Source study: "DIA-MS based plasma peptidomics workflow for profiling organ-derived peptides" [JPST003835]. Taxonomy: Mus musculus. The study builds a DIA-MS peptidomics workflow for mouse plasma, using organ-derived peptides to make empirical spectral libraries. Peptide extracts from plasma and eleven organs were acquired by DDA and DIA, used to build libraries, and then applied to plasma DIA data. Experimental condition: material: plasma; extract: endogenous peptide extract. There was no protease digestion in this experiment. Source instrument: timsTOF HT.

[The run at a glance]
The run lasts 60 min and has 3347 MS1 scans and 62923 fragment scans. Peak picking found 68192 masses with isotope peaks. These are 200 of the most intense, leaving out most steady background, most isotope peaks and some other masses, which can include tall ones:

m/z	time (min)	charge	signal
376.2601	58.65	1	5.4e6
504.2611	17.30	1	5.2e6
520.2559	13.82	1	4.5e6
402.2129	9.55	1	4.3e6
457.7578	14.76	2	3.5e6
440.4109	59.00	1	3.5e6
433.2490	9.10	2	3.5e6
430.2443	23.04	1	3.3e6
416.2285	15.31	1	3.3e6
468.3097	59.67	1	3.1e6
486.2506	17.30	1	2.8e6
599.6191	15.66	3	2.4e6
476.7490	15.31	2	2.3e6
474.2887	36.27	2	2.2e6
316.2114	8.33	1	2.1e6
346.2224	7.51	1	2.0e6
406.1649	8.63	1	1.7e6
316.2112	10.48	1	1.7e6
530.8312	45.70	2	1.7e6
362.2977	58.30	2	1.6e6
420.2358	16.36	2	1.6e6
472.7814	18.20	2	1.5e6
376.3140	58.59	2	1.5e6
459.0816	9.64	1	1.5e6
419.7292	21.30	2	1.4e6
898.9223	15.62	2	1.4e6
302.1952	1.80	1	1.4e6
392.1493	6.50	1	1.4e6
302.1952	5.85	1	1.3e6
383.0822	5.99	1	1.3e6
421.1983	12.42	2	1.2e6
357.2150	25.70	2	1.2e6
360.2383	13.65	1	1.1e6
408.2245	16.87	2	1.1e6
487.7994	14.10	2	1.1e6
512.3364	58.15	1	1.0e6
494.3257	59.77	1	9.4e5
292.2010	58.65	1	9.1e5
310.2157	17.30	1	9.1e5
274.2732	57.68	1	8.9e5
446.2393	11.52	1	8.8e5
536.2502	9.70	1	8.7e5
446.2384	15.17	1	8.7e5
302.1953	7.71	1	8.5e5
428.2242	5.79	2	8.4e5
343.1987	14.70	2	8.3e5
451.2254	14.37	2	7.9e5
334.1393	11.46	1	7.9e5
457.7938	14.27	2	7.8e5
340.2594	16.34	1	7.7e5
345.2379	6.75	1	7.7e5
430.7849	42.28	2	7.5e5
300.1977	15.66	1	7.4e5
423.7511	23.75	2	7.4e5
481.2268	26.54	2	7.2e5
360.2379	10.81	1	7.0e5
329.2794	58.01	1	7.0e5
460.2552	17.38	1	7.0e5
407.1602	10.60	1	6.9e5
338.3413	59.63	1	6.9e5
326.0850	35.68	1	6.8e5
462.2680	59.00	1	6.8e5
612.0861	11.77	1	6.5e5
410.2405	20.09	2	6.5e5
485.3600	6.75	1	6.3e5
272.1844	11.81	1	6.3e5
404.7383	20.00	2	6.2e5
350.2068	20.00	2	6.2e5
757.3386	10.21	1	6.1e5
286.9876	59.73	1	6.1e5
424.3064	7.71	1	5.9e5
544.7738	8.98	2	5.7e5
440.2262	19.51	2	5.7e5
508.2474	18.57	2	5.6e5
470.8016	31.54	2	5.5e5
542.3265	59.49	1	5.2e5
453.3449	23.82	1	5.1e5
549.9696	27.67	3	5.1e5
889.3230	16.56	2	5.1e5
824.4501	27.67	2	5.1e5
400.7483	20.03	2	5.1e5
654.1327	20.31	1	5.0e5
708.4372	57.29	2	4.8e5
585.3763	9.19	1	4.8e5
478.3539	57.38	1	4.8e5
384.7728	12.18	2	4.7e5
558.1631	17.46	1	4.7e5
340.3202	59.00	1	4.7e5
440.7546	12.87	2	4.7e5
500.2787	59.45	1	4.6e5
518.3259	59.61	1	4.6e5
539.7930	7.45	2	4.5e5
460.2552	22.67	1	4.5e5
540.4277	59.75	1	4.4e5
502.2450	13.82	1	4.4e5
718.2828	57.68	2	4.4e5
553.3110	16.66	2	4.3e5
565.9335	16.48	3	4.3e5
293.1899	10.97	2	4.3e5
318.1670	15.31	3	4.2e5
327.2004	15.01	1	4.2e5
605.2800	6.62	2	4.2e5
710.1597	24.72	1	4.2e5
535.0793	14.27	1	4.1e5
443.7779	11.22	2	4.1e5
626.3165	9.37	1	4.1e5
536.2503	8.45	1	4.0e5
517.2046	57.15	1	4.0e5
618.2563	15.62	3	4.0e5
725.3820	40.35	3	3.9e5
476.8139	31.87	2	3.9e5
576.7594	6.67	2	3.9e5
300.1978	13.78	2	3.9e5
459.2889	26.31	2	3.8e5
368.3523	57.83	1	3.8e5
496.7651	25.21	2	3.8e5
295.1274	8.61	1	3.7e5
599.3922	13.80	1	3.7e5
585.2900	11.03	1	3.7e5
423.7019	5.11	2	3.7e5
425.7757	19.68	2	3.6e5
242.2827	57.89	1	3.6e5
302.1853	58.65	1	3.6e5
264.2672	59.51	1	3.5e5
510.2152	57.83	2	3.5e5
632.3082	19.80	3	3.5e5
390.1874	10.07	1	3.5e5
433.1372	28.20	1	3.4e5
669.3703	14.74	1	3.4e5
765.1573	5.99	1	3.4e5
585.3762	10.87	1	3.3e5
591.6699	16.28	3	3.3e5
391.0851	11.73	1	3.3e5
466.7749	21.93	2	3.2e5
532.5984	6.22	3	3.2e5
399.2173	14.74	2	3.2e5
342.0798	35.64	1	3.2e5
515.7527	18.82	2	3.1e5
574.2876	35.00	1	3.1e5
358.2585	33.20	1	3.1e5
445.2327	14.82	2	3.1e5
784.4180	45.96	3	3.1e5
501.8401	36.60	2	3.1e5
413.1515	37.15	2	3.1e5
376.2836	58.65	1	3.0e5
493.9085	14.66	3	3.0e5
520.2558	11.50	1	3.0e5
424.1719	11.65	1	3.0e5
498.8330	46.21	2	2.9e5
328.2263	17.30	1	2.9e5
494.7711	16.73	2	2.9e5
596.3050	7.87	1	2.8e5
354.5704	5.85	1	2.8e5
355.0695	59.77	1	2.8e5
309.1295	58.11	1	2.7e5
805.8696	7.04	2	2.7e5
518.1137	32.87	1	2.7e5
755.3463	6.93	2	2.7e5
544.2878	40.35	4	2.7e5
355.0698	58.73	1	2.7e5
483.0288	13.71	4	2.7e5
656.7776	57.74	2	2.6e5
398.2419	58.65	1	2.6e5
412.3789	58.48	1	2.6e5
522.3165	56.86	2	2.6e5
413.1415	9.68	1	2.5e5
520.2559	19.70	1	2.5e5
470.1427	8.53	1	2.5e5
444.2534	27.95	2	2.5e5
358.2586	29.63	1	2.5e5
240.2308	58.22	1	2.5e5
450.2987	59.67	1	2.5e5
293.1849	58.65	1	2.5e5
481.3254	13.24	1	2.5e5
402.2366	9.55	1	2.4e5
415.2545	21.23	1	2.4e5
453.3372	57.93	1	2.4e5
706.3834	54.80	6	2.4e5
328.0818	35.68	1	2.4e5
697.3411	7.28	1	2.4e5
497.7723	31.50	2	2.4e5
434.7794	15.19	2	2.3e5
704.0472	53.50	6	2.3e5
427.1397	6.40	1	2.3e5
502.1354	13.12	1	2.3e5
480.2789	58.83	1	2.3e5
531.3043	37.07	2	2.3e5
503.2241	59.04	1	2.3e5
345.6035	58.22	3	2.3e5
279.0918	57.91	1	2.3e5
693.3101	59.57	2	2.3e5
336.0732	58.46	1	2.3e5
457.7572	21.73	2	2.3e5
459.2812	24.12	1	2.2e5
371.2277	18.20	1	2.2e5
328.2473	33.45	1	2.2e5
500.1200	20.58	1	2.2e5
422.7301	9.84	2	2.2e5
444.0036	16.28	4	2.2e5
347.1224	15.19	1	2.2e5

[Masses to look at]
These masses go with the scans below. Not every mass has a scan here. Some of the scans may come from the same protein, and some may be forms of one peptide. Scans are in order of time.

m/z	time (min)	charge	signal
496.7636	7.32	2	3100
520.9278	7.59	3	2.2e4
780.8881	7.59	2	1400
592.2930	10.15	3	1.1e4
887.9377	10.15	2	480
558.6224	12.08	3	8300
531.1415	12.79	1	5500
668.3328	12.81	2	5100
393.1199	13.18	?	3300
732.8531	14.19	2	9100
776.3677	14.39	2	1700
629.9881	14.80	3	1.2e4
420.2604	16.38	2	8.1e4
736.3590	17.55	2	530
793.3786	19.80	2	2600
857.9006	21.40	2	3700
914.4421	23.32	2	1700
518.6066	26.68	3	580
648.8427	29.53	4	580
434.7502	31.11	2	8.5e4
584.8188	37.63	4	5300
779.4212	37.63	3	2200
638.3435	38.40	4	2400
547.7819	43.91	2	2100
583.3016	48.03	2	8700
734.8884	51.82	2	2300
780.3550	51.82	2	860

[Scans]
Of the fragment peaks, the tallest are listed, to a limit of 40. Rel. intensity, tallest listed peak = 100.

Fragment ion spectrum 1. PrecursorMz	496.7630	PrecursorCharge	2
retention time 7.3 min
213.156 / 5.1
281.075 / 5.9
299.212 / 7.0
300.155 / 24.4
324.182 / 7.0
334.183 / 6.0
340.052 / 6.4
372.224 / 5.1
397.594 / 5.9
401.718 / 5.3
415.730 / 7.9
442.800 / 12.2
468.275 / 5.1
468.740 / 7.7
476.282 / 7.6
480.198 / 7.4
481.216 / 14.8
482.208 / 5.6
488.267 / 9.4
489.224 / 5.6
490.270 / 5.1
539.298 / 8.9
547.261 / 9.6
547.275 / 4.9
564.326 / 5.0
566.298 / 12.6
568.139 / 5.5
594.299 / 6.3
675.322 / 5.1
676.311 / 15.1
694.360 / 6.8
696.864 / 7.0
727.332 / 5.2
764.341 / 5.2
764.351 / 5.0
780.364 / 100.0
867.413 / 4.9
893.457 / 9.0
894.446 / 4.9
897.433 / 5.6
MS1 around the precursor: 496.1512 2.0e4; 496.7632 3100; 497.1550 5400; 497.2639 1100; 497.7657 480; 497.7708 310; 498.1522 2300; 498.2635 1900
Peak assignments:
  300.155 y(3) +PPS
  780.364 y(7)
  893.457 y(8) +L
  213.156 b(2) +VL
  547.261 y(5)-H2O
  675.322 y(6)-H2O
  676.311 y(6)-NH3
  481.216 internal SQQH
ID: VLSQQHPPS
Conf.: 0.80

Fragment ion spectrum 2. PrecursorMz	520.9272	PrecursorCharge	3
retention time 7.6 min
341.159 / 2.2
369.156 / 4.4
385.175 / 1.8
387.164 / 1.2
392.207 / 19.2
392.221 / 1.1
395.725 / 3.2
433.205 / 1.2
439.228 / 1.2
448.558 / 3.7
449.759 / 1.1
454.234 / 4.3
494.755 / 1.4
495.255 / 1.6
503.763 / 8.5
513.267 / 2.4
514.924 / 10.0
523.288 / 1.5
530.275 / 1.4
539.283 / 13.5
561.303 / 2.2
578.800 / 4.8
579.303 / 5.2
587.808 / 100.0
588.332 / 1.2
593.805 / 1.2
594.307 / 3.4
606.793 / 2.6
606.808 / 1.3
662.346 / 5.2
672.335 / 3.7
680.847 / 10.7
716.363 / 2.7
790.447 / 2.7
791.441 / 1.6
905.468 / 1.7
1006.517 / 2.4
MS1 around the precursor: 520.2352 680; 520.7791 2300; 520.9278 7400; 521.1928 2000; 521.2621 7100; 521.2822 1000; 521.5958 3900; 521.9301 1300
Peak assignments:
  433.205 y(3) +REE
  561.303 y(4) +K
  662.346 y(5) +T
  790.447 y(6) +K
  395.725 y(6) 2+
  905.468 y(7) +D
  1006.517 y(8) +T
  503.763 y(8) 2+
  539.283 y(9) 2+ +A
  587.808 y(10) 2+ +P
  392.207 y(10) 3+
  680.847 y(11) 2+ +W
  454.234 y(11) 3+
  716.363 y(12) 2+ +A
  387.164 b(3) +EAW
  494.755 y(8)-H2O 2+
  495.255 y(8)-NH3 2+
  530.275 y(9)-H2O 2+
  578.800 y(10)-H2O 2+
  672.335 y(11)-NH3 2+
  369.156 b(3)-H2O
  514.924 prec-H2O 3+
  385.175 internal PATD
  513.267 internal PATDK
  579.303 y(10)-H2O 2+ iso1
ID: EAWPATDKTKREE
Conf.: 0.99

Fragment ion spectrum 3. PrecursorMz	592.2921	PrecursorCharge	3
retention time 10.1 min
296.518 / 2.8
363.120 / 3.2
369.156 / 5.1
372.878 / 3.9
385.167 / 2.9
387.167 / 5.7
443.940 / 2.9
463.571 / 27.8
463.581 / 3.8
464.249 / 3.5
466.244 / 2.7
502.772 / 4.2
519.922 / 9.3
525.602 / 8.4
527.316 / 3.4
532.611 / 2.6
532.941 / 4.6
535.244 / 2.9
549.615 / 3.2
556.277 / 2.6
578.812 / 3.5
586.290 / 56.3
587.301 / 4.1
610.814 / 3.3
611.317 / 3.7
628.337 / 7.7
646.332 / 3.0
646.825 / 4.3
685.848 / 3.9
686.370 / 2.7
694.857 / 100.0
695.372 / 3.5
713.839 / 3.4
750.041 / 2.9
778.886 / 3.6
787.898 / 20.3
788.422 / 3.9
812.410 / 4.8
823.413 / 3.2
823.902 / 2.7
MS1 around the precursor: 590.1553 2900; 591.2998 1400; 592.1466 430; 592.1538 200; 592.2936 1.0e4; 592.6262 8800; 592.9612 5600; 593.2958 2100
Compared with scan 2, the neutral mass is about 214.09 Da heavier. Recurring here: scan 2's b(3). Shifted by that mass, divided by the ion's charge: scan 2's y(6) 2+ to 502.772 (y(8) 2+ here), y(8) 2+ to 610.814 (y(10) 2+ here), y(9) 2+ to 646.332 (y(11) 2+ here), y(10) 2+ to 694.857 (y(12) 2+ here), y(10) 3+ to 463.571 (y(12) 3+ here).
Peak assignments:
  502.772 y(8) 2+
  610.814 y(10) 2+ +TD
  646.332 y(11) 2+ +A
  694.857 y(12) 2+ +P
  463.571 y(12) 3+
  787.898 y(13) 2+ +W
  525.602 y(13) 3+
  823.413 y(14) 2+ +A
  387.167 b(3) +EAW
  685.848 y(12)-H2O 2+
  778.886 y(13)-H2O 2+
  369.156 b(3)-H2O
  556.277 b(10)-NH3 2+
  812.410 b(14)-H2O 2+
  586.290 prec-H2O 3+
  611.317 y(10) 2+ iso1
ID: EAWPATDKTKREEVD
Conf.: 0.90

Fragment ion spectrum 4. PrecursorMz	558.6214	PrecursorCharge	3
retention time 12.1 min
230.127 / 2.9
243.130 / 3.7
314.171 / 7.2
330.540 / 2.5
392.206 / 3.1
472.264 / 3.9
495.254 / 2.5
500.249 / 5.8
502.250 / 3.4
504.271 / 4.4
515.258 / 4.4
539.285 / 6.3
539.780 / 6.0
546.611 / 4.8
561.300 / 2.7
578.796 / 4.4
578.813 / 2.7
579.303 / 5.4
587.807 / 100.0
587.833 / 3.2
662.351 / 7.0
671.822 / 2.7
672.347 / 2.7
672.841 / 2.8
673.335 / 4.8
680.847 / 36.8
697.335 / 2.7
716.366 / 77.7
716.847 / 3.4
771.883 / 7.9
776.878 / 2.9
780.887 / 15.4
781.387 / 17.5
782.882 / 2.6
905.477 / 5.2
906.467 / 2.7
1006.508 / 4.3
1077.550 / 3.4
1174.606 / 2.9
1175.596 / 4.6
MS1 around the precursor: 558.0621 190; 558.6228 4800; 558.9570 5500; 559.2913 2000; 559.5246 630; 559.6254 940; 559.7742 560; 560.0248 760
Compared with scan 2, the neutral mass is about 113.08 Da heavier. The peaks in common include that scan's y(4), y(5), y(7), y(8), y(9) 2+, y(10) 2+, y(11) 2+ and y(12) 2+. Moved by the same mass: that scan's b(3) to 500.249 (b(4) here).
Peak assignments:
  561.300 y(4)
  662.351 y(5) +T
  905.477 y(7) +DK
  1006.508 y(8) +T
  1077.550 y(9) +A
  539.285 y(9) 2+
  1174.606 y(10) +P
  587.807 y(10) 2+
  680.847 y(11) 2+ +W
  716.366 y(12) 2+ +A
  780.887 y(13) 2+ +E
  243.130 b(2) +LE
  314.171 b(3) +A
  500.249 b(4) +W
  495.254 y(8)-NH3 2+
  578.796 y(10)-H2O 2+
  771.883 y(13)-H2O 2+
  579.303 b(5)-H2O
  781.387 y(13) 2+ iso1
ID: LEAWPATDKTKREE
Conf.: 0.99

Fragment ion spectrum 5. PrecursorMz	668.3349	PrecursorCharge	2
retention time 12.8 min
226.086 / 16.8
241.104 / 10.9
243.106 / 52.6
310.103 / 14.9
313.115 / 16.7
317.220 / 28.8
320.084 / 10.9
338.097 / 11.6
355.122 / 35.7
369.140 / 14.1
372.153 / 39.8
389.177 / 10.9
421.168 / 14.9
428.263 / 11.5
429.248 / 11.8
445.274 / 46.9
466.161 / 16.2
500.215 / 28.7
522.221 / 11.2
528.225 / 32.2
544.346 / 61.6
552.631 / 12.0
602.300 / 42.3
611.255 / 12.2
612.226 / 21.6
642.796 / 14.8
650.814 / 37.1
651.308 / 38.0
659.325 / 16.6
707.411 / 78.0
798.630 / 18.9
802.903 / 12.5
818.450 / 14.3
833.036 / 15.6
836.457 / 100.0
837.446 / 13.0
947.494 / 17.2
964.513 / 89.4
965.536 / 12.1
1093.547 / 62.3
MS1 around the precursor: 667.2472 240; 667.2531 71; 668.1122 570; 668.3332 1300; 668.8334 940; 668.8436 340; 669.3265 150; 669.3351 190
Peak assignments:
  317.220 y(3) +AVK
  445.274 y(4) +Q
  544.346 y(5) +V
  707.411 y(6) +Y
  836.457 y(7) +E
  964.513 y(8) +Q
  1093.547 y(9) +E
  243.106 b(2) +NQ
  372.153 b(3) +E
  500.215 b(4) +Q
  818.450 y(7)-H2O
  947.494 y(8)-NH3
  602.300 y(10)-H2O 2+
  226.086 b(2)-NH3
  355.122 b(3)-NH3
  612.226 b(5)-NH3
  659.325 prec-H2O 2+
ID: NQEQEYVQAVK
Conf.: 0.99

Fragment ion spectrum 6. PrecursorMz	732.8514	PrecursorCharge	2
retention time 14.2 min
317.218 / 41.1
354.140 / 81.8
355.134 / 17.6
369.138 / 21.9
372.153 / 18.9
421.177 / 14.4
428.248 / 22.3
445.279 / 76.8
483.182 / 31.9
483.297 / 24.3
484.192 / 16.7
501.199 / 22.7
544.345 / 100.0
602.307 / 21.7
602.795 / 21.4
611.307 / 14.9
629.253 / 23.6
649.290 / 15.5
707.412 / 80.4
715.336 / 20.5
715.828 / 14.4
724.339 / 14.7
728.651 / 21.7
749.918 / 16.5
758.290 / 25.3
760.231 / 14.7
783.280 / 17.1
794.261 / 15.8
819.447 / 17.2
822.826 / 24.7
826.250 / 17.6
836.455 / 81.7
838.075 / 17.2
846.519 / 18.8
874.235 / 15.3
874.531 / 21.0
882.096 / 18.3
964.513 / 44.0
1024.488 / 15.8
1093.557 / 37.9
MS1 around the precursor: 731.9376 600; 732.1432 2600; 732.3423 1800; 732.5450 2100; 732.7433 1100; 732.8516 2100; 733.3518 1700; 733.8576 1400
Against scan 5, the neutral mass is about 129.03 Da heavier. Recurring here: scan 5's y(3), y(4), y(5), y(6), y(7), y(8) and y(9). Moved by the same mass: scan 5's b(3) to 501.199 (b(4) here), b(4) to 629.253 (b(5) here).
Peak assignments:
  317.218 y(3) +AVK
  445.279 y(4) +Q
  544.345 y(5) +V
  707.412 y(6) +Y
  836.455 y(7) +E
  964.513 y(8) +Q
  1093.557 y(9) +E
  611.307 y(10) 2+ +Q
  372.153 b(3) +ENQ
  501.199 b(4) +E
  629.253 b(5) +Q
  758.290 b(6) +E
  428.248 y(4)-NH3
  602.307 y(10)-H2O 2+
  602.795 y(10)-NH3 2+
  354.140 b(3)-H2O
  483.182 b(4)-H2O
  724.339 prec-NH3 2+
  421.177 internal QEY
ID: ENQEQEYVQAVK
Conf.: 0.99

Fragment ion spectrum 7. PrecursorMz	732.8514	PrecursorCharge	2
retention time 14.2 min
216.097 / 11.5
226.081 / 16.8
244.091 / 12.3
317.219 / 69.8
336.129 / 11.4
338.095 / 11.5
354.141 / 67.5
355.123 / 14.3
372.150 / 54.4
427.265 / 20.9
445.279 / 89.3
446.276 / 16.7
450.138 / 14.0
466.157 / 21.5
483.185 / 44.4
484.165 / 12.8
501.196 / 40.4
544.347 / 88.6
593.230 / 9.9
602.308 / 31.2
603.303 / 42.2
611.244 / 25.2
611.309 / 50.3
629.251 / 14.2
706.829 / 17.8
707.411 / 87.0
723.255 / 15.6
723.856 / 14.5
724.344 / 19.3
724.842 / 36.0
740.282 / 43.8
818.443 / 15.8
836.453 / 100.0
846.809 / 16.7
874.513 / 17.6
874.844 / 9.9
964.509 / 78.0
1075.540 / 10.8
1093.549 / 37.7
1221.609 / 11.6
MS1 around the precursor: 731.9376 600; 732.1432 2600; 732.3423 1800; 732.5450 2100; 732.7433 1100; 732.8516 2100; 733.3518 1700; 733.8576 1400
Same precursor as scan 6 and at about the same time. Recurring here: that scan's y(3), y(4), y(5), y(6), y(7), y(8), y(9) and y(10) 2+.
Peak assignments:
  317.219 y(3) +AVK
  445.279 y(4) +Q
  544.347 y(5) +V
  707.411 y(6) +Y
  836.453 y(7) +E
  964.509 y(8) +Q
  1093.549 y(9) +E
  1221.609 y(10) +Q
  611.309 y(10) 2+
  244.091 b(2) +EN
  372.150 b(3) +Q
  501.196 b(4) +E
  629.251 b(5) +Q
  427.265 y(4)-H2O
  818.443 y(7)-H2O
  1075.540 y(9)-H2O
  602.308 y(10)-H2O 2+
  226.081 b(2)-H2O
  354.141 b(3)-H2O
  355.123 b(3)-NH3
  483.185 b(4)-H2O
  484.165 b(4)-NH3
  611.244 b(5)-H2O
  740.282 b(6)-H2O
  216.097 a(2)
  723.856 prec-H2O 2+
  724.344 prec-NH3 2+
ID: ENQEQEYVQAVK
Conf.: 0.99

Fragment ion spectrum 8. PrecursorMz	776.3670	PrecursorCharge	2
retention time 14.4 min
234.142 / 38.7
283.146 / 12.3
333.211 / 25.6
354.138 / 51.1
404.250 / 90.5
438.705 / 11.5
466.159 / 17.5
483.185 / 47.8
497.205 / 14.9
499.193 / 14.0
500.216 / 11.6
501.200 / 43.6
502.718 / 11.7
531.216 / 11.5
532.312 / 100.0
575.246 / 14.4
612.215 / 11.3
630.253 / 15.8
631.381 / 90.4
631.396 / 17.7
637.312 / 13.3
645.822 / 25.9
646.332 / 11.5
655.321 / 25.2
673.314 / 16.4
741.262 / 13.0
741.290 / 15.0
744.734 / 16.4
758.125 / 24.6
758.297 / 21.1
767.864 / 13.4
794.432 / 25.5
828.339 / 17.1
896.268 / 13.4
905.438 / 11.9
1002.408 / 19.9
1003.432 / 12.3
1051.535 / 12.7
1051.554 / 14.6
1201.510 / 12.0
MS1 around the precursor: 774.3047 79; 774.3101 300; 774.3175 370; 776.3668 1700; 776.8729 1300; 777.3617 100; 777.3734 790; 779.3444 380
Compared with scan 6, the neutral mass is about 87.03 Da heavier. Shared peaks include that scan's b(4) and b(6). Shifted by that mass: that scan's y(3) to 404.250 (y(4) here), y(4) to 532.312 (y(5) here), y(5) to 631.381 (y(6) here), y(6) to 794.432 (y(7) here), y(8) to 1051.535 (y(9) here).
Peak assignments:
  234.142 y(2) +KS
  333.211 y(3) +V
  404.250 y(4) +A
  532.312 y(5) +Q
  631.381 y(6) +V
  794.432 y(7) +Y
  1051.535 y(9) +QE
  501.200 b(4)
  758.297 b(6) +QE
  645.822 y(11)-H2O 2+
  354.138 b(3)-H2O
  483.185 b(4)-H2O
  612.215 b(5)-NH3
  741.262 b(6)-NH3
  1002.408 b(8)-H2O
  1201.510 b(10)-H2O
  767.864 prec-NH3 2+
ID: ENQEQEYVQAVKS
Conf.: 0.99

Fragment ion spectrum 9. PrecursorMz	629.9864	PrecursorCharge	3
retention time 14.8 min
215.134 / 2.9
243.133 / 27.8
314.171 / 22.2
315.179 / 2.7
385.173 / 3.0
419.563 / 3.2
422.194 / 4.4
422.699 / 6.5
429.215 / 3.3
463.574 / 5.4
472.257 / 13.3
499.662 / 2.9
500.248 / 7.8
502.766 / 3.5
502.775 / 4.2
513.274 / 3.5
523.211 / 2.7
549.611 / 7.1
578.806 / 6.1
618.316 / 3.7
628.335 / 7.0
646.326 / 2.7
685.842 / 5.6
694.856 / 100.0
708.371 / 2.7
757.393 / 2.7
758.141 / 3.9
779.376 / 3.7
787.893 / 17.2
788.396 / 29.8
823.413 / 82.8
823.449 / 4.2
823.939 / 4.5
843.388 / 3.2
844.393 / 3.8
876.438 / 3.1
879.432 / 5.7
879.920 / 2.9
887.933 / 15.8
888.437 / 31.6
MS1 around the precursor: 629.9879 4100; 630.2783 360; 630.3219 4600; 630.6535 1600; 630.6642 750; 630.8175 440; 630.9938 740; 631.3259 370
Against scan 3, this peptide measures about 113.08 Da heavier. Shared peaks include scan 3's y(8) 2+, y(11) 2+, y(12) 2+, y(13) 2+ and y(14) 2+. Moved by the same mass: scan 3's b(3) to 500.248 (b(4) here).
Peak assignments:
  876.438 y(7)
  502.775 y(8) 2+ +K
  646.326 y(11) 2+ +ATD
  694.856 y(12) 2+ +P
  787.893 y(13) 2+ +W
  823.413 y(14) 2+ +A
  887.933 y(15) 2+ +E
  243.133 b(2) +LE
  314.171 b(3) +A
  500.248 b(4) +W
  757.393 y(6)-H2O
  685.842 y(12)-H2O 2+
  779.376 y(13)-NH3 2+
  879.432 y(15)-NH3 2+
  472.257 a(4)
  385.173 internal PATD
  788.396 y(13) 2+ iso1
  888.437 y(15) 2+ iso1
ID: LEAWPATDKTKREEVD
Conf.: 0.90

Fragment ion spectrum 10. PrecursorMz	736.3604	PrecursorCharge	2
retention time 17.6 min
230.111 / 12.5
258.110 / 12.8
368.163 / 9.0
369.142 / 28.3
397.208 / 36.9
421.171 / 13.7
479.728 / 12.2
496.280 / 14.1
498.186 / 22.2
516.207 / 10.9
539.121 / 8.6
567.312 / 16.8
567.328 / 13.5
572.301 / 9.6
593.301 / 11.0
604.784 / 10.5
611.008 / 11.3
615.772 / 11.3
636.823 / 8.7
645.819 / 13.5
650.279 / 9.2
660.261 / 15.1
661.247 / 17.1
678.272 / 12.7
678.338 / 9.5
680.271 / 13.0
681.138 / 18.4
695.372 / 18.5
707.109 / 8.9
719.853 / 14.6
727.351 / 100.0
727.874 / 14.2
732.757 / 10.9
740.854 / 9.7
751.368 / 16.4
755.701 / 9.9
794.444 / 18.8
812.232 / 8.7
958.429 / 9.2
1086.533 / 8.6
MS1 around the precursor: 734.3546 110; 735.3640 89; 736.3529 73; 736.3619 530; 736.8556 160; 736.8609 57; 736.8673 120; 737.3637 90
Peak assignments:
  397.208 y(3) +KSY
  496.280 y(4) +V
  567.312 y(5) +A
  695.372 y(6) +Q
  794.444 y(7) +V
  1086.533 y(9) +EY
  258.110 b(2) +QE
  678.272 b(5) +QEY
  645.819 b(11) 2+
  678.338 y(6)-NH3
  368.163 b(3)-H2O
  369.142 b(3)-NH3
  498.186 b(4)-NH3
  660.261 b(5)-H2O
  661.247 b(5)-NH3
  958.429 b(8)-H2O
  593.301 b(10)-H2O 2+
  636.823 b(11)-H2O 2+
  230.111 a(2)
  650.279 a(5)
  727.351 prec-H2O 2+
  421.171 internal QEY
ID: QEQEYVQAVKSY
Conf.: 0.99

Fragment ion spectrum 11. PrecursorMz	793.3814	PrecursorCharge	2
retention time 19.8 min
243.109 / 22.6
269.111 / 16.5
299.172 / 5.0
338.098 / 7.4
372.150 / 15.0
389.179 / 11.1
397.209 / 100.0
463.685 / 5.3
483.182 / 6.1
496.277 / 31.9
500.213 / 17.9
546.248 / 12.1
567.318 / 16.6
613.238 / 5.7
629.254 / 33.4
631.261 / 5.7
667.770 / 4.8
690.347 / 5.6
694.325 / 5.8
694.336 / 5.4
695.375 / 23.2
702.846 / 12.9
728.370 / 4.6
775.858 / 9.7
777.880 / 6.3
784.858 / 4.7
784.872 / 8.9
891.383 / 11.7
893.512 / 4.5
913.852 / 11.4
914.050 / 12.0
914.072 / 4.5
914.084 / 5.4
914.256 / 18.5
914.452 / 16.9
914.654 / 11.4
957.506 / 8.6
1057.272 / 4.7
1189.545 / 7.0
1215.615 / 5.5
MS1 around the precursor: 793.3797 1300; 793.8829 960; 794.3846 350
Relative to scan 10, the neutral mass is about 114.04 Da heavier. The peaks in common include that scan's y(3), y(4), y(5) and y(6). Shifted by that mass, divided by the ion's charge: that scan's b(2) to 372.150 (b(3) here), b(11) 2+ to 702.846 (b(12) 2+ here).
Peak assignments:
  269.111 y(2) +SY
  397.209 y(3) +K
  496.277 y(4) +V
  567.318 y(5) +A
  695.375 y(6) +Q
  957.506 y(8) +YV
  243.109 b(2) +NQ
  372.150 b(3) +E
  500.213 b(4) +Q
  629.254 b(5) +E
  891.383 b(7) +YV
  1189.545 b(10) +QAV
  702.846 b(12) 2+ +KS
  483.182 b(4)-NH3
  694.325 b(12)-NH3 2+
  784.872 prec-NH3 2+
  299.172 internal VQA
ID: NQEQEYVQAVKSY
Conf.: 0.99

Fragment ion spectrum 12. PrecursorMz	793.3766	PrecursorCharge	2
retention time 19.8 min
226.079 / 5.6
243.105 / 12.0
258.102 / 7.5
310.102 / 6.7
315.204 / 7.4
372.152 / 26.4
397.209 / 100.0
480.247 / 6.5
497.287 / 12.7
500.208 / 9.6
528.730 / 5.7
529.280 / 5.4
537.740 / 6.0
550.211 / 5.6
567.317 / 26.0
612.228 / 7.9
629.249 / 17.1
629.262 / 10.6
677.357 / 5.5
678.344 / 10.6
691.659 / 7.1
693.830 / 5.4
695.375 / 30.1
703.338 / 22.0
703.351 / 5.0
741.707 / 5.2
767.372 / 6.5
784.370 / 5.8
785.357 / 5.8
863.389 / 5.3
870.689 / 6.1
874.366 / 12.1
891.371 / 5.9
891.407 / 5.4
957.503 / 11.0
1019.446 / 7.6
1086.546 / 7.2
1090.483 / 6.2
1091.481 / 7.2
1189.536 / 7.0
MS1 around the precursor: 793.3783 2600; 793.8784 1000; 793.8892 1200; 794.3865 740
Same precursor as scan 11 and at about the same time. Recurring here: scan 11's b(4), b(5), b(7), b(10), y(3), y(5), y(6) and y(8).
Peak assignments:
  397.209 y(3) +KSY
  567.317 y(5) +AV
  695.375 y(6) +Q
  957.503 y(8) +YV
  1086.546 y(9) +E
  243.105 b(2) +NQ
  372.152 b(3) +E
  500.208 b(4) +Q
  629.249 b(5) +E
  891.371 b(7) +YV
  1019.446 b(8) +Q
  1090.483 b(9) +A
  1189.536 b(10) +V
  677.357 y(6)-H2O
  678.344 y(6)-NH3
  226.079 b(2)-NH3
  612.228 b(5)-NH3
  874.366 b(7)-NH3
  693.830 b(12)-H2O 2+
  863.389 a(7)
  784.370 prec-H2O 2+
  315.204 internal VKS
  550.211 internal EQEY
  1091.481 b(9) iso1
ID: NQEQEYVQAVKSY
Conf.: 0.99

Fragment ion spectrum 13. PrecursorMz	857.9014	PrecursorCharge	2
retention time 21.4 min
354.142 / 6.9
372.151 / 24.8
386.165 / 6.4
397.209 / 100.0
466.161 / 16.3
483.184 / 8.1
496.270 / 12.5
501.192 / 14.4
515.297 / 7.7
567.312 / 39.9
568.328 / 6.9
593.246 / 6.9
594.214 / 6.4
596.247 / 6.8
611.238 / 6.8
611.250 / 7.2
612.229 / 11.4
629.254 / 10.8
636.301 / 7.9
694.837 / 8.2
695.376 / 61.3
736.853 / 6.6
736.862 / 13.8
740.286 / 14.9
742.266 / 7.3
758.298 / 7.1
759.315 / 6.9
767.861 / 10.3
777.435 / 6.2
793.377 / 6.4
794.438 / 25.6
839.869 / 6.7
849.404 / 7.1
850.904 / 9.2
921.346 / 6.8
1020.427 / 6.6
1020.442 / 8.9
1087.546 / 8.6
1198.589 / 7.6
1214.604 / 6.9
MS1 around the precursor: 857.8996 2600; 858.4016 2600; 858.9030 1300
Compared with scan 11, the neutral mass is about 129.04 Da heavier. The peaks in common include that scan's y(3), y(4), y(5) and y(6). Moved by the same mass: scan 11's b(2) to 372.151 (b(3) here), b(3) to 501.192 (b(4) here), b(4) to 629.254 (b(5) here), b(5) to 758.298 (b(6) here), b(7) to 1020.427 (b(8) here).
Peak assignments:
  397.209 y(3) +KSY
  496.270 y(4) +V
  567.312 y(5) +A
  695.376 y(6) +Q
  794.438 y(7) +V
  1214.604 y(10) +QEY
  793.377 y(13) 2+ +NQE
  372.151 b(3) +ENQ
  501.192 b(4) +E
  629.254 b(5) +Q
  758.298 b(6) +E
  921.346 b(7) +Y
  1020.427 b(8) +V
  354.142 b(3)-H2O
  483.184 b(4)-H2O
  611.238 b(5)-H2O
  612.229 b(5)-NH3
  740.286 b(6)-H2O
  386.165 internal QEQ
ID: ENQEQEYVQAVKSY
Conf.: 0.99

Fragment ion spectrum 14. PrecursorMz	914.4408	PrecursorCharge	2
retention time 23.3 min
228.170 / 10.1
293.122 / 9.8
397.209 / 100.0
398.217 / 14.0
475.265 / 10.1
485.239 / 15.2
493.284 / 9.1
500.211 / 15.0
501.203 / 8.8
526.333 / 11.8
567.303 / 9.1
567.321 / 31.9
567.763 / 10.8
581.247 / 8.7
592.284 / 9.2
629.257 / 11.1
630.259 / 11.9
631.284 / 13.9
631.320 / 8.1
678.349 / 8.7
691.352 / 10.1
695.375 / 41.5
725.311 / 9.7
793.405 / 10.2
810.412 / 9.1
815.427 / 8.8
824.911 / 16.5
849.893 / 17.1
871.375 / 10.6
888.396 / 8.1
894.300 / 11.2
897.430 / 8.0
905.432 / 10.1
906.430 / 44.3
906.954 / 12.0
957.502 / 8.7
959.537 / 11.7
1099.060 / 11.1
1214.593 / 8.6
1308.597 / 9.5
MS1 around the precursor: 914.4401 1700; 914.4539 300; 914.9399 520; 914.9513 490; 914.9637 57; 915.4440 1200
Relative to scan 13, the neutral mass is about 113.08 Da heavier. Recurring here: scan 13's y(3), y(5), y(6) and y(10). Moved by the same mass: scan 13's b(3) to 485.239 (b(4) here), b(6) to 871.375 (b(7) here).
Peak assignments:
  397.209 y(3) +KSY
  567.321 y(5) +AV
  695.375 y(6) +Q
  957.502 y(8) +YV
  1214.593 y(10) +QE
  485.239 b(4)
  871.375 b(7) +EQE
  678.349 y(6)-NH3
  725.311 b(6)-NH3
  905.432 prec-H2O 2+
  228.170 internal VK
  500.211 internal NQEQ
ID: LENQEQEYVQAVKSY
Conf.: 0.90

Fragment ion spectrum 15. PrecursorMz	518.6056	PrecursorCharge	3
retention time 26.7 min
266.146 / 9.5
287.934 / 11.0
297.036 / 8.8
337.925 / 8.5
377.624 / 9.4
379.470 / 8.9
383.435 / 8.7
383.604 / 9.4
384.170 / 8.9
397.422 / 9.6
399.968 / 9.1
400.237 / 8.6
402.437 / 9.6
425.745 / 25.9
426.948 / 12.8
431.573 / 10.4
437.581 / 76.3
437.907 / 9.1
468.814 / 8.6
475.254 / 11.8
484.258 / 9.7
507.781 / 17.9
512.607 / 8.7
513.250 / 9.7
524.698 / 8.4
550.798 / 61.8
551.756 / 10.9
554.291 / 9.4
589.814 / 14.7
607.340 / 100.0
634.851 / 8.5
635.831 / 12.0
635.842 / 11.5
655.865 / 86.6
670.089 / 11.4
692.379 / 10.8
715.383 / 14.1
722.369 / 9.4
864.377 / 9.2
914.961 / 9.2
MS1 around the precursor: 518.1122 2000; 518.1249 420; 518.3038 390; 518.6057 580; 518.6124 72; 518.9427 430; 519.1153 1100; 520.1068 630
Peak assignments:
  425.745 y(7) 2+
  550.798 y(9) 2+ +SY
  607.340 y(10) 2+ +L
  655.865 y(11) 2+ +P
  437.581 y(11) 3+
  512.607 prec-H2O 3+
ID: GGEPLSYTRFSLAR
Conf.: 0.90

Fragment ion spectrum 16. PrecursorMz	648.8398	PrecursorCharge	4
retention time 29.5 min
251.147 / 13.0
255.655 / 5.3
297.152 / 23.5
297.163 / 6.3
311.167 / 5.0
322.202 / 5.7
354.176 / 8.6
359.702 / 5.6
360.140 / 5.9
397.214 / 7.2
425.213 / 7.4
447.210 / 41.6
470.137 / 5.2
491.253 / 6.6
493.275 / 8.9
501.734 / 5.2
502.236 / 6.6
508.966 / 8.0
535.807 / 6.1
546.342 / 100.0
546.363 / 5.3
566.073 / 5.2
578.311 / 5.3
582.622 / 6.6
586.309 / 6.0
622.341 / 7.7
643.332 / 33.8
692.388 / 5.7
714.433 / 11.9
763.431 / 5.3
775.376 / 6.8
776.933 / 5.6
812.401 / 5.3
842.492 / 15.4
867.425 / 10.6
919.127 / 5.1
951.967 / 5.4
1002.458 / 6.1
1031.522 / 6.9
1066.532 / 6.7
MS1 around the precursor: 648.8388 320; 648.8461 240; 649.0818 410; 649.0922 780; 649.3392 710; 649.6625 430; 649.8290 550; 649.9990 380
Peak assignments:
  447.210 y(4)
  643.332 y(6) +PV
  1002.458 y(9) +PMM
  501.734 y(9) 2+
  251.147 b(2) +HL
  546.342 b(5) +PVV
  322.202 b(6) 2+ +P
  714.433 b(7) +A
  842.492 b(8) +Q
  867.425 y(16)-NH3 2+
  354.176 internal QQP
  360.140 internal PMM
  425.213 internal PAQQ
  493.275 internal PVAPQ
ID: HLPVVPAQQPVAPQQPMMPVPGHH
Conf.: 0.90

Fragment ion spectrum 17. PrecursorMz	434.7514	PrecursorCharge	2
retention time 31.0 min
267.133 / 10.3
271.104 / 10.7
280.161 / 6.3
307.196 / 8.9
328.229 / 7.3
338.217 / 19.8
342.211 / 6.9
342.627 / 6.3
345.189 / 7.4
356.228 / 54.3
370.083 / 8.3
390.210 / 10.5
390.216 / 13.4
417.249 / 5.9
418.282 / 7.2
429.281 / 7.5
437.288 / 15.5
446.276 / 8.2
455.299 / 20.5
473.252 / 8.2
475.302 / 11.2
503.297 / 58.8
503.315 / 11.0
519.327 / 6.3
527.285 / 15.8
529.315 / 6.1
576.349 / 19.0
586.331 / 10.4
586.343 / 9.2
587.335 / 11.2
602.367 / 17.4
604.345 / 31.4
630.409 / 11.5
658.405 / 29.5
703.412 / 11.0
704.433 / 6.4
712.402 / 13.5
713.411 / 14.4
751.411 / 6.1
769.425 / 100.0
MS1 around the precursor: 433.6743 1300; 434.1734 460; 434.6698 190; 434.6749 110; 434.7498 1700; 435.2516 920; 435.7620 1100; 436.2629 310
Peak assignments:
  267.133 y(2) +TF
  527.285 y(4) +IF
  712.402 y(6) +GK
  769.425 y(7) +G
  342.211 b(4)
  455.299 b(5) +I
  602.367 b(6) +F
  703.412 b(7) +T
  751.411 y(7)-H2O
  437.288 b(5)-H2O
  356.228 internal GGKI
  446.276 internal GKIF
ID: VGGKIFTF
Conf.: 0.99

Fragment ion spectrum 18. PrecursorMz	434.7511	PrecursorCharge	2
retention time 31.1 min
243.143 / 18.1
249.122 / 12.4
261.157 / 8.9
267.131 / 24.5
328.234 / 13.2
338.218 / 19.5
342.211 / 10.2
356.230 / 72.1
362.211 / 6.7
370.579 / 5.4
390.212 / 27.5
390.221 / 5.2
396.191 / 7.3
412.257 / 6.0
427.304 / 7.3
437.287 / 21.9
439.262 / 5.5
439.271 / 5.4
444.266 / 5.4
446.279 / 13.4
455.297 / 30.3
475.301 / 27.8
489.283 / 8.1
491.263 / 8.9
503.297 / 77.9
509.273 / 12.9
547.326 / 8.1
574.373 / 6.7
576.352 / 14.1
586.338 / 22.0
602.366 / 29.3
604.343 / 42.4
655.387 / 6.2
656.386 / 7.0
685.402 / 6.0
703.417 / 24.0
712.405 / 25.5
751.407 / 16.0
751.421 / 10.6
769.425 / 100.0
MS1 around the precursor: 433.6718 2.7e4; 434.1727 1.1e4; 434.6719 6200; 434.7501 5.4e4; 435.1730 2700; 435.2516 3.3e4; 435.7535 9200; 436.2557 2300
The same precursor as scan 17 and at about the same time. Recurring here: scan 17's b(4), b(5), b(6), b(7), y(2), y(6) and y(7).
Peak assignments:
  267.131 y(2) +TF
  655.387 y(5) +KIF
  712.405 y(6) +G
  769.425 y(7) +G
  342.211 b(4)
  455.297 b(5) +I
  602.366 b(6) +F
  703.417 b(7) +T
  249.122 y(2)-H2O
  396.191 y(3)-H2O
  509.273 y(4)-H2O
  751.407 y(7)-H2O
  437.287 b(5)-H2O
  685.402 b(7)-H2O
  427.304 a(5)
  574.373 a(6)
  356.230 internal GGKI
  362.211 internal IFT
  446.279 internal GKIF
ID: VGGKIFTF
Conf.: 0.98

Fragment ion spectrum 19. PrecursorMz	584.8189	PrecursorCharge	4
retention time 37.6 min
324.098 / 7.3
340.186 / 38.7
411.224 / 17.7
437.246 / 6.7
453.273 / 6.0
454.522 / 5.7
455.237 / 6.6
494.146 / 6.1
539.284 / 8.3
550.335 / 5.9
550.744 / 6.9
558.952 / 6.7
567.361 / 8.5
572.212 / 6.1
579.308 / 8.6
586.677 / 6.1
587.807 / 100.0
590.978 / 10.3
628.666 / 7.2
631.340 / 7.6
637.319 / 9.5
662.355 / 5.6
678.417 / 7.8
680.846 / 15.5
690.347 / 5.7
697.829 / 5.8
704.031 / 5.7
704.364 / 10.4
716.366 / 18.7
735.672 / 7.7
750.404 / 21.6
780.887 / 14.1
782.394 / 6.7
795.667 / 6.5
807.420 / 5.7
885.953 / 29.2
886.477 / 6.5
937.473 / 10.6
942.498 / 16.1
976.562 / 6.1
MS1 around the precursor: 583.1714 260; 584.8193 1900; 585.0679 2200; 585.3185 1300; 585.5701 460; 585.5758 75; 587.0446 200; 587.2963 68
Against scan 4, this peptide measures about 662.40 Da heavier. The peaks in common include scan 4's y(5), y(9) 2+, y(10) 2+, y(11) 2+, y(12) 2+ and y(13) 2+. Moved by the same mass: that scan's b(3) to 976.562 (b(9) here).
Peak assignments:
  662.355 y(5)
  539.284 y(9) 2+
  587.807 y(10) 2+ +P
  680.846 y(11) 2+ +W
  716.366 y(12) 2+ +A
  780.887 y(13) 2+ +E
  885.953 y(15) 2+ +PL
  590.978 y(15) 3+
  942.498 y(16) 2+ +L
  628.666 y(16) 3+
  704.031 y(18) 3+ +PE
  453.273 b(4)
  976.562 b(9)
  340.186 internal LPE
  411.224 internal PLEA
  704.364 y(18) 3+ iso1
ID: ILPELPLEAWPATDKTKREE
Conf.: 0.90

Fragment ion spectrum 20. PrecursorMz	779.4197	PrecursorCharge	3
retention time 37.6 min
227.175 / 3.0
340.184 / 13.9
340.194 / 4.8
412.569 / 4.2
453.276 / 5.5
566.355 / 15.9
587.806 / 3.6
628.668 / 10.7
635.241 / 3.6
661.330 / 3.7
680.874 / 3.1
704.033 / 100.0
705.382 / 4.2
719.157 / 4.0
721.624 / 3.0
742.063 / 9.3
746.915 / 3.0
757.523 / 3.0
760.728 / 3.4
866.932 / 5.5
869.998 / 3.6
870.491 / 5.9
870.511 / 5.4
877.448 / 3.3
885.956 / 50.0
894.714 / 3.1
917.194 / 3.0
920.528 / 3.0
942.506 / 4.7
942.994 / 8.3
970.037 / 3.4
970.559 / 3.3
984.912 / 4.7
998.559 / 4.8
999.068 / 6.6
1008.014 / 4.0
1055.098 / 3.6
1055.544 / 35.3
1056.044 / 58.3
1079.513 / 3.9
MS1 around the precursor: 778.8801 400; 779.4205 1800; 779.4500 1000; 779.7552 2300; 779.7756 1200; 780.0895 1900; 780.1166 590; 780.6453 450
The same neutral mass as scan 19, at another charge and at about the same time. Recurring here: that scan's b(4), y(10) 2+, y(15) 2+ and y(18) 3+.
Peak assignments:
  587.806 y(10) 2+
  885.956 y(15) 2+
  1055.544 y(18) 2+ +PEL
  704.033 y(18) 3+
  227.175 b(2) +IL
  453.276 b(4) +PE
  566.355 b(5) +L
  877.448 y(15)-NH3 2+
  340.184 internal LPE
  1056.044 y(18) 2+ iso1
ID: ILPELPLEAWPATDKTKREE
Conf.: 0.60

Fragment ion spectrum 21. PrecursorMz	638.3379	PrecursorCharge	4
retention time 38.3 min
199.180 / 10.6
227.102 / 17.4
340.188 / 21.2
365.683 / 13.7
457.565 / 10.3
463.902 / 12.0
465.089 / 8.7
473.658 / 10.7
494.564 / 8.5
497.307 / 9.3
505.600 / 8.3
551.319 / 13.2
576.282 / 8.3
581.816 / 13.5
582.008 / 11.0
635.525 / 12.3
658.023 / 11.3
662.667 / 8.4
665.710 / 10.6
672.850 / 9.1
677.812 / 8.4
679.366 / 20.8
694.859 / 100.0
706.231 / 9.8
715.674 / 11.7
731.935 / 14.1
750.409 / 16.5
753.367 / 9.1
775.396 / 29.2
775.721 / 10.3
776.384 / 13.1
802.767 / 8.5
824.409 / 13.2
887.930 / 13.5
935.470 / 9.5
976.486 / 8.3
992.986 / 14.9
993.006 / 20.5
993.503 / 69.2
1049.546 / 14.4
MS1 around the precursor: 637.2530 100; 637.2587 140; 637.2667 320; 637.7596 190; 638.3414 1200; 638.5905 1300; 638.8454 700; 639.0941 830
Against scan 19, this peptide measures about 214.08 Da heavier. Shifted by that mass, divided by the ion's charge: that scan's y(10) 2+ to 694.859 (y(12) 2+ here), y(13) 2+ to 887.930 (y(15) 2+ here), y(15) 2+ to 993.006 (y(17) 2+ here), y(16) 2+ to 1049.546 (y(18) 2+ here).
Peak assignments:
  775.396 y(6)
  694.859 y(12) 2+
  887.930 y(15) 2+ +EAW
  993.006 y(17) 2+ +PL
  1049.546 y(18) 2+ +L
  935.470 y(16)-H2O 2+
  199.180 a(2)
  340.188 internal LPE
  679.366 internal PELPLE
ID: ILPELPLEAWPATDKTKREEVD
Conf.: 0.60

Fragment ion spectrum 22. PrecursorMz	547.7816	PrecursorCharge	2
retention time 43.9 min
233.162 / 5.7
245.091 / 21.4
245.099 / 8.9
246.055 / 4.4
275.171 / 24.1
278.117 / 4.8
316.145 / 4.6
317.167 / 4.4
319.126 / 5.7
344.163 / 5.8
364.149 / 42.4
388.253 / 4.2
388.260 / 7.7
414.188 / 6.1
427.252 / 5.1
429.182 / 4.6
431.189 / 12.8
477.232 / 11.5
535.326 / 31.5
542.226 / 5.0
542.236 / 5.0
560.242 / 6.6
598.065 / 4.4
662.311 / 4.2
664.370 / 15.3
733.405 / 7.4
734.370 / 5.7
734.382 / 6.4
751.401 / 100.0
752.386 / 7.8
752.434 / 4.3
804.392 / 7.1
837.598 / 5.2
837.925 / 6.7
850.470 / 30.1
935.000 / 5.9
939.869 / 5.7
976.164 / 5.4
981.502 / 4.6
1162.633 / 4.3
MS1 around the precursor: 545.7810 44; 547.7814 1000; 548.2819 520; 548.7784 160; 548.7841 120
Peak assignments:
  275.171 y(2) +KQ
  388.253 y(3) +L
  535.326 y(4) +F
  664.370 y(5) +E
  751.401 y(6) +S
  850.470 y(7) +V
  981.502 y(8) +M
  245.099 b(2) +[Acetyl]-AM
  344.163 b(3) +V
  431.189 b(4) +S
  560.242 b(5) +E
  734.370 y(6)-NH3
  542.226 b(5)-H2O
  364.149 internal SEF
ID: [Acetyl]-AMVSEFLKQ
Conf.: 0.99

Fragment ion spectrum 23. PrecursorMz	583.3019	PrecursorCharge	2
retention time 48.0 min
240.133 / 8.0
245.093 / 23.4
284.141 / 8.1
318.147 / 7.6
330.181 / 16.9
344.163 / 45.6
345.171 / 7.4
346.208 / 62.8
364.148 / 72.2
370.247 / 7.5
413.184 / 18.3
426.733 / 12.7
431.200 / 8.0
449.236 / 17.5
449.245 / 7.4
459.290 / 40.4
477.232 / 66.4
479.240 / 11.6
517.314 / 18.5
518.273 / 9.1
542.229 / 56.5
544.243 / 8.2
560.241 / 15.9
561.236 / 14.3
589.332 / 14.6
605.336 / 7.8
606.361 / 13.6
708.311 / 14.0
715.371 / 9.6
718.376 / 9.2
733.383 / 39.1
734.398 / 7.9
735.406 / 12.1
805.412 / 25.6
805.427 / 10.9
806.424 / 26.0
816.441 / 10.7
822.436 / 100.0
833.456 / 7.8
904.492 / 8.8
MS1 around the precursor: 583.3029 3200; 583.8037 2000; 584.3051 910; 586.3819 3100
Relative to scan 22, this peptide measures about 71.04 Da heavier. Recurring here: that scan's b(2), b(3), b(4) and b(5). Shifted by that mass: that scan's y(2) to 346.208 (y(3) here), y(3) to 459.290 (y(4) here), y(4) to 606.361 (y(5) here), y(5) to 735.406 (y(6) here), y(6) to 822.436 (y(7) here).
Peak assignments:
  346.208 y(3) +KQA
  459.290 y(4) +L
  606.361 y(5) +F
  735.406 y(6) +E
  822.436 y(7) +S
  245.093 b(2) +[Acetyl]-AM
  344.163 b(3) +V
  431.200 b(4) +S
  560.241 b(5) +E
  589.332 y(5)-NH3
  718.376 y(6)-NH3
  805.412 y(7)-NH3
  904.492 y(8)-NH3
  413.184 b(4)-H2O
  542.229 b(5)-H2O
  318.147 internal MVS
  364.148 internal SEF
  370.247 internal LKQ
  477.232 internal SEFL
  517.314 internal FLKQ
ID: [Acetyl]-AMVSEFLKQA
Conf.: 0.99

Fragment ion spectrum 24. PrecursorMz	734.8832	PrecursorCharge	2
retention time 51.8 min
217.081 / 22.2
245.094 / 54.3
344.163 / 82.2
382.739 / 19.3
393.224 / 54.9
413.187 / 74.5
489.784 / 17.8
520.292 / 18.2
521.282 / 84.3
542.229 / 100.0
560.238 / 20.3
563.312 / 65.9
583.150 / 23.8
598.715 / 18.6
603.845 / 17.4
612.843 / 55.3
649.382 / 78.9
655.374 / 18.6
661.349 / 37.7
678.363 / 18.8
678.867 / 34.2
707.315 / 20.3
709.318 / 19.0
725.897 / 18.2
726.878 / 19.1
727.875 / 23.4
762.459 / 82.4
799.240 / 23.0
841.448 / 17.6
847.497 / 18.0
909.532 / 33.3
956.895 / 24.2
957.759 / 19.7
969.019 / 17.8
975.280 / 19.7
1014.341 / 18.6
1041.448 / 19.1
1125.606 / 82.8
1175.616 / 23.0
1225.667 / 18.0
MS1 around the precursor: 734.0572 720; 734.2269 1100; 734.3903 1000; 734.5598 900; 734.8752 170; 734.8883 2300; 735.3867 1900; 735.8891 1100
Compared with scan 23, this peptide measures about 303.16 Da heavier. The peaks in common include that scan's b(2), b(3) and b(5). Moved by the same mass: that scan's y(3) to 649.382 (y(5) here), y(4) to 762.459 (y(6) here), y(5) to 909.532 (y(7) here), y(7) to 1125.606 (y(9) here).
Peak assignments:
  393.224 y(3) +ARF
  521.282 y(4) +Q
  649.382 y(5) +K
  762.459 y(6) +L
  909.532 y(7) +F
  1125.606 y(9) +SE
  563.312 y(9) 2+
  612.843 y(10) 2+ +V
  678.363 y(11) 2+ +M
  245.094 b(2) +[Acetyl]-AM
  344.163 b(3) +V
  560.238 b(5) +SE
  707.315 b(6) +F
  603.845 y(10)-H2O 2+
  413.187 b(4)-H2O
  542.229 b(5)-H2O
  217.081 internal SE
ID: [Acetyl]-AMVSEFLKQARF
Conf.: 0.99

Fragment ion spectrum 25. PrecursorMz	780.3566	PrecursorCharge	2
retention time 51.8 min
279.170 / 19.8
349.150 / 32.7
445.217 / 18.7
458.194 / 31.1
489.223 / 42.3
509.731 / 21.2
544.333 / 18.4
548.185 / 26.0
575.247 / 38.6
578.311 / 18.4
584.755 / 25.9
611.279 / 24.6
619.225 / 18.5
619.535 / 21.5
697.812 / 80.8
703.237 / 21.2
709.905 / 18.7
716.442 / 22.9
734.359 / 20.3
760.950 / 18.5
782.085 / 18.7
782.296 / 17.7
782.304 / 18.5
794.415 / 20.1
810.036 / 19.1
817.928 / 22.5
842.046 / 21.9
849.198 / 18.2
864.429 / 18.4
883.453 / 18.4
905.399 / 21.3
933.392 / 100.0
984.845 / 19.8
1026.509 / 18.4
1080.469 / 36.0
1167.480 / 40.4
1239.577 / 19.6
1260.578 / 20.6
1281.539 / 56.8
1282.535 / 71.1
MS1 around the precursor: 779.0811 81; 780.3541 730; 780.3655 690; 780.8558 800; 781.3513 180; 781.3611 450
Peak assignments:
  279.170 y(2) +LF
  548.185 b(4)
  619.225 b(5) +A
  933.392 b(8) +RSA
  1080.469 b(9) +F
  1167.480 b(10) +S
  1281.539 b(11) +N
  697.812 b(12) 2+ +L
  458.194 b(8)-H2O 2+
  575.247 b(10)-H2O 2+
  905.399 a(8)
  349.150 internal FSN
  1282.535 b(11) iso1
ID: [Acetyl]-MMDQARSAFSNLF
Conf.: 0.99

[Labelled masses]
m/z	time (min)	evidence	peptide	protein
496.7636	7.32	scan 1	VLSQQHPPS (uncertain)	Amelx, if the peptide is right
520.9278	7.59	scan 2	EAWPATDKTKREE	Amelx
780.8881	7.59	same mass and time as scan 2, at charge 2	EAWPATDKTKREE	Amelx
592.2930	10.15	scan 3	EAWPATDKTKREEVD	Amelx
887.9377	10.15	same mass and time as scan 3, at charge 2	EAWPATDKTKREEVD	Amelx
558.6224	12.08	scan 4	LEAWPATDKTKREE	Amelx
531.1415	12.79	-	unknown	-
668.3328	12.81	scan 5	NQEQEYVQAVK	Anxa1
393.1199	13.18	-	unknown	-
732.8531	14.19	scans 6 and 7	ENQEQEYVQAVK	Anxa1
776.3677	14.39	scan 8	ENQEQEYVQAVKS	Anxa1
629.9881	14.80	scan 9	LEAWPATDKTKREEVD	Amelx
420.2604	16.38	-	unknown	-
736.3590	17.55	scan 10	QEQEYVQAVKSY	Anxa1
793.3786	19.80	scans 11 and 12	NQEQEYVQAVKSY	Anxa1
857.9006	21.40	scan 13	ENQEQEYVQAVKSY	Anxa1
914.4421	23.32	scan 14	LENQEQEYVQAVKSY	Anxa1
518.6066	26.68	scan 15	GGEPLSYTRFSLAR	Tfrc
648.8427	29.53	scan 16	HLPVVPAQQPVAPQQPMMPVPGHH	Amelx
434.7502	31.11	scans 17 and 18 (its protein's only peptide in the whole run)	VGGKIFTF	Papola (or a close relative) (rests on one peptide)
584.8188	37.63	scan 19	ILPELPLEAWPATDKTKREE	Amelx
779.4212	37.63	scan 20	ILPELPLEAWPATDKTKREE (uncertain)	Amelx, if the peptide is right
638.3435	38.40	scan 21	ILPELPLEAWPATDKTKREEVD (uncertain)	Amelx, if the peptide is right
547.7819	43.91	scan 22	[Acetyl]-AMVSEFLKQ	Anxa1
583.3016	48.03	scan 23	[Acetyl]-AMVSEFLKQA	Anxa1
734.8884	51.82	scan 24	[Acetyl]-AMVSEFLKQARF	Anxa1
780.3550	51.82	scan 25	[Acetyl]-MMDQARSAFSNLF	Tfrc

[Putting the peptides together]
- Scans 2, 3, 4, 9, 16 and 19: 6 peptides of Amelogenin, X isoform (Amelx, P63277). These scans cover residues 99-122 and 189-210 of its 210 residues. Scans 1, 20 and 21 may belong here too.
- Scans 5, 6, 7, 8, 10, 11, 12, 13, 14, 22, 23 and 24: 10 peptides of Annexin A1 (Anxa1, P10107). These scans cover residues 2-28 of its 346 residues.
- Scans 15 and 25: 2 peptides of Transferrin receptor protein 1 (Tfrc, Q62351). These scans cover residues 1-27 of its 763 residues.